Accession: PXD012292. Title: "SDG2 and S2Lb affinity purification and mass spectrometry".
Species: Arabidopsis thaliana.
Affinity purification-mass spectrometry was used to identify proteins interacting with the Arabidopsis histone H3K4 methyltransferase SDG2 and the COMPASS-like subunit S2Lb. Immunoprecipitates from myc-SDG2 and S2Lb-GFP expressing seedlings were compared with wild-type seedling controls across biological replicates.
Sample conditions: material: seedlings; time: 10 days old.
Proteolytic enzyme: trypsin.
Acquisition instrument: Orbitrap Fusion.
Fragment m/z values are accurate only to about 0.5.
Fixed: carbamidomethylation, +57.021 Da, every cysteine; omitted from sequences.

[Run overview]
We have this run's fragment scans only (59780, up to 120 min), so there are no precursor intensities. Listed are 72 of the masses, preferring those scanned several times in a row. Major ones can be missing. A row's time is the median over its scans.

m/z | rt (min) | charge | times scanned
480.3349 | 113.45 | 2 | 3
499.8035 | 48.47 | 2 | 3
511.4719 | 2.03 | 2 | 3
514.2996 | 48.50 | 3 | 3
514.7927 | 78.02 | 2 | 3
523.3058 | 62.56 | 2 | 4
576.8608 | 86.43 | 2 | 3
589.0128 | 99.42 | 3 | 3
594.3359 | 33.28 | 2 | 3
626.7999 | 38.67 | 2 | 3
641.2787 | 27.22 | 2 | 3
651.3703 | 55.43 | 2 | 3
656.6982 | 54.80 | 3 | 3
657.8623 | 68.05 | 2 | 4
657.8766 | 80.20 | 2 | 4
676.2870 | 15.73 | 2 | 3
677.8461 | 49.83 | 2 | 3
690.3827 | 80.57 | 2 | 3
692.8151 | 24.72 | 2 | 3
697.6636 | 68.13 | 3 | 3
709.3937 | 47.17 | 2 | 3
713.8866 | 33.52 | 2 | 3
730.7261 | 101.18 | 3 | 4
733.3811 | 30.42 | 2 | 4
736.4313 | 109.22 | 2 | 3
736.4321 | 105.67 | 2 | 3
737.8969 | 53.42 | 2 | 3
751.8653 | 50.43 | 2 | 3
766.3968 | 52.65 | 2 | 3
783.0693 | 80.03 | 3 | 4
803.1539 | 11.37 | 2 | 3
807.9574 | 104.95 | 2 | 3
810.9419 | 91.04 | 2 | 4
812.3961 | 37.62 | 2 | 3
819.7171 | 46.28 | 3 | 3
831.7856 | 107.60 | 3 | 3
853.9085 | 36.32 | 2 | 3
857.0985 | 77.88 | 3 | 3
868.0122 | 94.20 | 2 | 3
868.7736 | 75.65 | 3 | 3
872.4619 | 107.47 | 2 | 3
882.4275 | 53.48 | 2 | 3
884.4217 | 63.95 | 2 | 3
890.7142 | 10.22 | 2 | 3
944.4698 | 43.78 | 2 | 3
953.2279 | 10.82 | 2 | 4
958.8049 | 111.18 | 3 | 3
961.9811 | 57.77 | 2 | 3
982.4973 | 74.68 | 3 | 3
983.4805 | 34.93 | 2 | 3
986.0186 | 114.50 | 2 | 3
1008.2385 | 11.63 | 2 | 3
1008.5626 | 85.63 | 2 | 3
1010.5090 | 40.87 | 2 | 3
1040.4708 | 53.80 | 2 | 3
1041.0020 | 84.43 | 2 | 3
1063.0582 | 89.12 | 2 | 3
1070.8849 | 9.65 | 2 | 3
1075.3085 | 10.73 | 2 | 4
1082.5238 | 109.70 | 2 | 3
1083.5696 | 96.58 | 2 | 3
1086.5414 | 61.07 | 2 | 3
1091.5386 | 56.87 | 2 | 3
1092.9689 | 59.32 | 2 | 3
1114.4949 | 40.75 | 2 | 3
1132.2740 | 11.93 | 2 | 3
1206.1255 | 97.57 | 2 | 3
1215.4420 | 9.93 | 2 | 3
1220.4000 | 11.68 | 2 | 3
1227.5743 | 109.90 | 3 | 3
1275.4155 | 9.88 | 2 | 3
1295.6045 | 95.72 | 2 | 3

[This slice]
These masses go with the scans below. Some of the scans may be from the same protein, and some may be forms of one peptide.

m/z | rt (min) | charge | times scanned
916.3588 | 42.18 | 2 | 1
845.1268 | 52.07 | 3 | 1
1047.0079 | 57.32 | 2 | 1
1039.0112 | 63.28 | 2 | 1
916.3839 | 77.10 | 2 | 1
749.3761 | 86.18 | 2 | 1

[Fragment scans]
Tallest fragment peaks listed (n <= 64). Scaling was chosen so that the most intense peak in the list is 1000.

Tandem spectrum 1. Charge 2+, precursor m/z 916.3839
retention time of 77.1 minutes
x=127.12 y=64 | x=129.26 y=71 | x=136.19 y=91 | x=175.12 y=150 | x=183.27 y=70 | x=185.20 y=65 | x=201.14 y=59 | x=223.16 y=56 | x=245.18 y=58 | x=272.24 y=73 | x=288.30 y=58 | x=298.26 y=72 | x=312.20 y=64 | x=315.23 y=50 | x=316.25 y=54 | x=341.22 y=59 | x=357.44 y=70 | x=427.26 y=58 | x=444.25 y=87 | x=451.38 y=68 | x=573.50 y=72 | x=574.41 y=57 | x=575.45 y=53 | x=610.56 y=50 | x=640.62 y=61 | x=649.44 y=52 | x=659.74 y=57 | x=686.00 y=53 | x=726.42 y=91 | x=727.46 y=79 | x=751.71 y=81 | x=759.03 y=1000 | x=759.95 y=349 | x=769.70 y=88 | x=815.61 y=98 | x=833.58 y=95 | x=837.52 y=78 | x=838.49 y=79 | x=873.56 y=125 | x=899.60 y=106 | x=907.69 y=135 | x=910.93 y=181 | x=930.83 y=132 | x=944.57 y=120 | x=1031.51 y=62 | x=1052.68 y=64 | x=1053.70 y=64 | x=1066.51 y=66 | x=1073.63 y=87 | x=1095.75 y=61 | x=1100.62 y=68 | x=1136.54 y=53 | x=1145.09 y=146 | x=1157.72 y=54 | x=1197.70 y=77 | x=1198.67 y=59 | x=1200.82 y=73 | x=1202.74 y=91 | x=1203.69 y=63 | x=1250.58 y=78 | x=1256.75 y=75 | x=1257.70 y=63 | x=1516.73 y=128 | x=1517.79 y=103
Putative peptide: DSLPGCEEAFCDYLR
Match probability: 0.99
From: Nicotinate phosphoribosyltransferase 1 (NAPRT1, Q8RWM2)
Fragment ions:
- immonium Y, 136.19
- y1 or a2, 175.12
- b2-H2O, 185.20
- b3-H2O, 298.26
- b3, 316.25
- y3, 451.38
- y5, 726.42
- y12²⁺, 759.03
- y13²⁺, 815.61
- y6, 873.56
- p-H2O²⁺, 907.69
- y7, 944.57
- y8, 1073.63
- y9, 1202.74
- y9 iso1, 1203.69
- y12, 1516.73
- y12 iso1, 1517.79

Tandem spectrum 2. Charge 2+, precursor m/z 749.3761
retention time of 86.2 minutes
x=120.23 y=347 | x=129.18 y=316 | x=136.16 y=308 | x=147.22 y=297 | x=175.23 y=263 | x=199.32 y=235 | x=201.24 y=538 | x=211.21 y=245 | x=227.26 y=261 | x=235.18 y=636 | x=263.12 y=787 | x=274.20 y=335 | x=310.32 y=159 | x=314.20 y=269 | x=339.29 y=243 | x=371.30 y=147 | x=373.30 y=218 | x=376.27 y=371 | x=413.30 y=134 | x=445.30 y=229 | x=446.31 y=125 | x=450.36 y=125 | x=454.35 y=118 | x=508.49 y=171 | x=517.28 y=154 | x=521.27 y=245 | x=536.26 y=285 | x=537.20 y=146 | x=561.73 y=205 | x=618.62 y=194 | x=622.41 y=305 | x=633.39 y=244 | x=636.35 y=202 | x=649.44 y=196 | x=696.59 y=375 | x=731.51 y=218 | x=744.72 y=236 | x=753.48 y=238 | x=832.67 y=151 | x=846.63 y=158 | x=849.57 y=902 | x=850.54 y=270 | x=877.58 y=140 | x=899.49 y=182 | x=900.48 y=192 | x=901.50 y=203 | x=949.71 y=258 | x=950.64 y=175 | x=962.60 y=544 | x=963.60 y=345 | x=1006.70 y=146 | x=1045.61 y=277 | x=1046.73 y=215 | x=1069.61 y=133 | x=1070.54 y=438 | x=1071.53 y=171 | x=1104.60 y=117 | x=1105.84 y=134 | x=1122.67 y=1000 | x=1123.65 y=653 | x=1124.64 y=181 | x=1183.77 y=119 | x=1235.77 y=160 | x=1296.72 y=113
Putative peptide: DFICLVQTCLTK
Match probability: 0.99
From: Nicotinate phosphoribosyltransferase 1 (NAPRT1, Q8RWM2)
Fragment ions:
- immonium F, 120.23
- y1-H2O, 129.18
- y1, 147.22
- a2, 235.18
- b2, 263.12
- b3, 376.27
- y4, 521.27
- b4, 536.26
- y10²⁺, 618.62
- y5, 622.41
- b5, 649.44
- y7, 849.57
- y7 iso1, 850.54
- y8, 962.60
- y8 iso1, 963.60
- y9-H2O, 1104.60
- y9, 1122.67
- y9 iso1, 1123.65
- y10, 1235.77

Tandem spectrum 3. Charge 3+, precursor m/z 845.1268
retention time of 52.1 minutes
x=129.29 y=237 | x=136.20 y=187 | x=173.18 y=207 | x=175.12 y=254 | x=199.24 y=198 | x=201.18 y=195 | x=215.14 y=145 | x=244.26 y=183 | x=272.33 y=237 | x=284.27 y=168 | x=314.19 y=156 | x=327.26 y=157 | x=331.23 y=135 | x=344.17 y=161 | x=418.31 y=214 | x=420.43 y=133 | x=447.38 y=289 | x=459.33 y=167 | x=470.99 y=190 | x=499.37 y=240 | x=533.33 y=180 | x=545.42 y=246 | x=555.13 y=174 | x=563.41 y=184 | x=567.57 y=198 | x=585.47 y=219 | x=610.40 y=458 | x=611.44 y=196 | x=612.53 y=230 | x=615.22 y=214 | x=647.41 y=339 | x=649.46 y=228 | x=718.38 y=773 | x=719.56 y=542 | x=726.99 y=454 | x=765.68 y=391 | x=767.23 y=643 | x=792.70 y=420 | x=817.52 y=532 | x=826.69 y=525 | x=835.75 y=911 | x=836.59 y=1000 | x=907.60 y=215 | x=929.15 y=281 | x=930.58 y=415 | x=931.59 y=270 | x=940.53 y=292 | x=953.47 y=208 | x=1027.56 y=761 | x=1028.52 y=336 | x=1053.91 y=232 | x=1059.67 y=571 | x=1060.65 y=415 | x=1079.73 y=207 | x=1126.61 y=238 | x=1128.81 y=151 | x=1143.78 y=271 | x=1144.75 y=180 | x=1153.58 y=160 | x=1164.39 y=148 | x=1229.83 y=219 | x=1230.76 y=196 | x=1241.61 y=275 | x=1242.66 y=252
Putative peptide: unknown

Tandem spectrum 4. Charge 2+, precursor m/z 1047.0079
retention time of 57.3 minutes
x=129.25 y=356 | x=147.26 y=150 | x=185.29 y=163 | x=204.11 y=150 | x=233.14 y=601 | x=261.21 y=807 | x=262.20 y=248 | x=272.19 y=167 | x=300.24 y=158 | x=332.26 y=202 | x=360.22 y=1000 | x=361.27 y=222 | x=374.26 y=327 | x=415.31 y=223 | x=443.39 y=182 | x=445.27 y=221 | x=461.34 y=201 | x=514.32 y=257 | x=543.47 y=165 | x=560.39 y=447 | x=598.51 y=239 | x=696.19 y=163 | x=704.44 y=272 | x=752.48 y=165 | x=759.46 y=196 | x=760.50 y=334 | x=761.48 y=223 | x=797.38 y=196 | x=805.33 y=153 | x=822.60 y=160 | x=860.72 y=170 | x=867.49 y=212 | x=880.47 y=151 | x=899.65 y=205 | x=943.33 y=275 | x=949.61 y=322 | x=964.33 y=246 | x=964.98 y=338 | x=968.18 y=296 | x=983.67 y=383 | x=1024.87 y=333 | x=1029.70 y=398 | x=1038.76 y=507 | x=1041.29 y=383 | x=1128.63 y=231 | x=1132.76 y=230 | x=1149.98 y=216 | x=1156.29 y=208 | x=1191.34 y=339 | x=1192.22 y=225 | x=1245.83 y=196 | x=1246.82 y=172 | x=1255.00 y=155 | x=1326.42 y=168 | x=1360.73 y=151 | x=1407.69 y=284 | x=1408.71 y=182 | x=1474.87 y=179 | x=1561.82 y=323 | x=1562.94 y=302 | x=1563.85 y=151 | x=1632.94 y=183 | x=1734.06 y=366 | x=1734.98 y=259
Putative peptide: M(ox)IVTASNDLNEETVDALNK
Match probability: 0.99
From: Nicotinate phosphoribosyltransferase 1 (NAPRT1, Q8RWM2)
Fragment ions:
- y1-H2O, 129.25
- y1, 147.26
- a2, 233.14
- y2 or b2, 261.21
- a3, 332.26
- b3, 360.22
- b3 iso1, 361.27
- y3, 374.26
- b4-H2O, 443.39
- y4, 445.27
- b4, 461.34
- b5-H2O, 514.32
- y5, 560.39
- y7, 760.50
- y16²⁺, 867.49
- y10, 1132.76
- y11, 1245.83
- y11 iso1, 1246.82
- y12, 1360.73
- y13, 1474.87
- y14, 1561.82
- y14 iso1, 1562.94
- y15, 1632.94
- y16, 1734.06
- y16 iso1, 1734.98

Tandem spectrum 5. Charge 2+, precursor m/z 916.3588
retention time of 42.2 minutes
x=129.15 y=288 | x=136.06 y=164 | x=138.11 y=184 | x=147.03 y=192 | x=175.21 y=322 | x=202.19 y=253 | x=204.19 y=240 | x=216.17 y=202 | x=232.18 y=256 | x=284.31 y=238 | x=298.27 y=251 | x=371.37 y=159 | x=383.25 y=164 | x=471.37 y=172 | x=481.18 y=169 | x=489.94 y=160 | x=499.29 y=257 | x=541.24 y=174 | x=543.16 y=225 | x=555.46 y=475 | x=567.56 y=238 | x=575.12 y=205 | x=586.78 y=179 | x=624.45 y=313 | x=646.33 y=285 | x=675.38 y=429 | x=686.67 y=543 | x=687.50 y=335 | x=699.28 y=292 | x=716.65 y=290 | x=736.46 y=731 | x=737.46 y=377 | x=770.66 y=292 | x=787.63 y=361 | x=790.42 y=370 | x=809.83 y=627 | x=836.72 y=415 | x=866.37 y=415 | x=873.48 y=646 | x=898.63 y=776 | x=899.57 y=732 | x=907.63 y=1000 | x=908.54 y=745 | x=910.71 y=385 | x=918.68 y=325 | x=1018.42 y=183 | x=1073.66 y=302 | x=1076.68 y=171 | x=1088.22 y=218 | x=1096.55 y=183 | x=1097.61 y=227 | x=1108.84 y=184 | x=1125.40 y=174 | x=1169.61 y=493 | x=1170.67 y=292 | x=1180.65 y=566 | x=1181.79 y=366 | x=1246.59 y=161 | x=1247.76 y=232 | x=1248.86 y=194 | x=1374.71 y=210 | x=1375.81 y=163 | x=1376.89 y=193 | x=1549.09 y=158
Putative peptide: unidentified

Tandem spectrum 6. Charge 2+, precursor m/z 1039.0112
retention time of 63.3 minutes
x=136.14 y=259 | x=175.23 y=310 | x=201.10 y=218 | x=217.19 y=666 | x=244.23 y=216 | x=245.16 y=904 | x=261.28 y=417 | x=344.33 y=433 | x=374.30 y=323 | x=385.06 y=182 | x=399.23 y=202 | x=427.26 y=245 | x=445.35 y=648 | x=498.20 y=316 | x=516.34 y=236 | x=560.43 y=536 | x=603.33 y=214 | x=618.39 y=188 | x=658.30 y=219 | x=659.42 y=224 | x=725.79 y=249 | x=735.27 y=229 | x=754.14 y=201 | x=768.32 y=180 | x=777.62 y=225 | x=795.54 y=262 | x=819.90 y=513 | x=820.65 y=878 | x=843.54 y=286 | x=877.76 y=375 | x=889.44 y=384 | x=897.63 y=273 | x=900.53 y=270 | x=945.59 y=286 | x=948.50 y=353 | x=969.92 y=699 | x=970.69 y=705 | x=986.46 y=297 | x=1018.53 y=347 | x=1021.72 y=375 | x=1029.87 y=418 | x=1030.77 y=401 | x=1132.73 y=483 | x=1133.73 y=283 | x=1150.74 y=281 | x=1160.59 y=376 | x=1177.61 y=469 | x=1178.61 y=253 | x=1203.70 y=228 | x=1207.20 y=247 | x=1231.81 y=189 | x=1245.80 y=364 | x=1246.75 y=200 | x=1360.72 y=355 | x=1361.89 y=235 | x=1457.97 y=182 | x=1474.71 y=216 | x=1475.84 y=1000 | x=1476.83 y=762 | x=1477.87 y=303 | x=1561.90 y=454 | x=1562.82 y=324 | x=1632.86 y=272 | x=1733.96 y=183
Against scan 4, this peptide measures about 15.99 Da lighter. Recurring here: that scan's y3, y5, y10, y11, y12, y13, y14 and y16. Shifted by that mass: scan 4's b3 to 344.33.
Putative peptide: MIVTASNDLNEETVDALNK
Match probability: 0.99
From: Nicotinate phosphoribosyltransferase 1 (NAPRT1, Q8RWM2)
Fragment ions:
- a2, 217.19
- y2-NH3, 244.23
- b2, 245.16
- y2, 261.28
- b3, 344.33
- y3, 374.30
- b4-H2O or y4-H2O, 427.26
- y4 or b4, 445.35
- b5, 516.34
- y5, 560.43
- b6, 603.33
- y6, 659.42
- y8, 889.44
- b9, 945.59
- y9, 1018.53
- p-H2O²⁺, 1029.87
- y10, 1132.73
- y10 iso1, 1133.73
- y11, 1245.80
- y11 iso1, 1246.75
- y12, 1360.72
- y12 iso1, 1361.89
- y13, 1474.71
- y14, 1561.90
- y14 iso1, 1562.82
- y15 or b15, 1632.86
- y16, 1733.96

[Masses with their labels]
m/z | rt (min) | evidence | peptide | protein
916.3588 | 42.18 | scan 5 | not assigned | -
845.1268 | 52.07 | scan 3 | not assigned | -
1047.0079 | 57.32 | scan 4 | M(ox)IVTASNDLNEETVDALNK | NAPRT1
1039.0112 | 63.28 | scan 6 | MIVTASNDLNEETVDALNK | NAPRT1
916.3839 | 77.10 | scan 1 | DSLPGCEEAFCDYLR | NAPRT1
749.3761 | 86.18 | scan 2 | DFICLVQTCLTK | NAPRT1

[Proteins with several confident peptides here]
- Scans 1, 2, 4 and 6: 3 peptides of Nicotinate phosphoribosyltransferase 1 (NAPRT1, Q8RWM2). These scans cover residues 94-108, 252-263 and 363-381 of its 559 residues.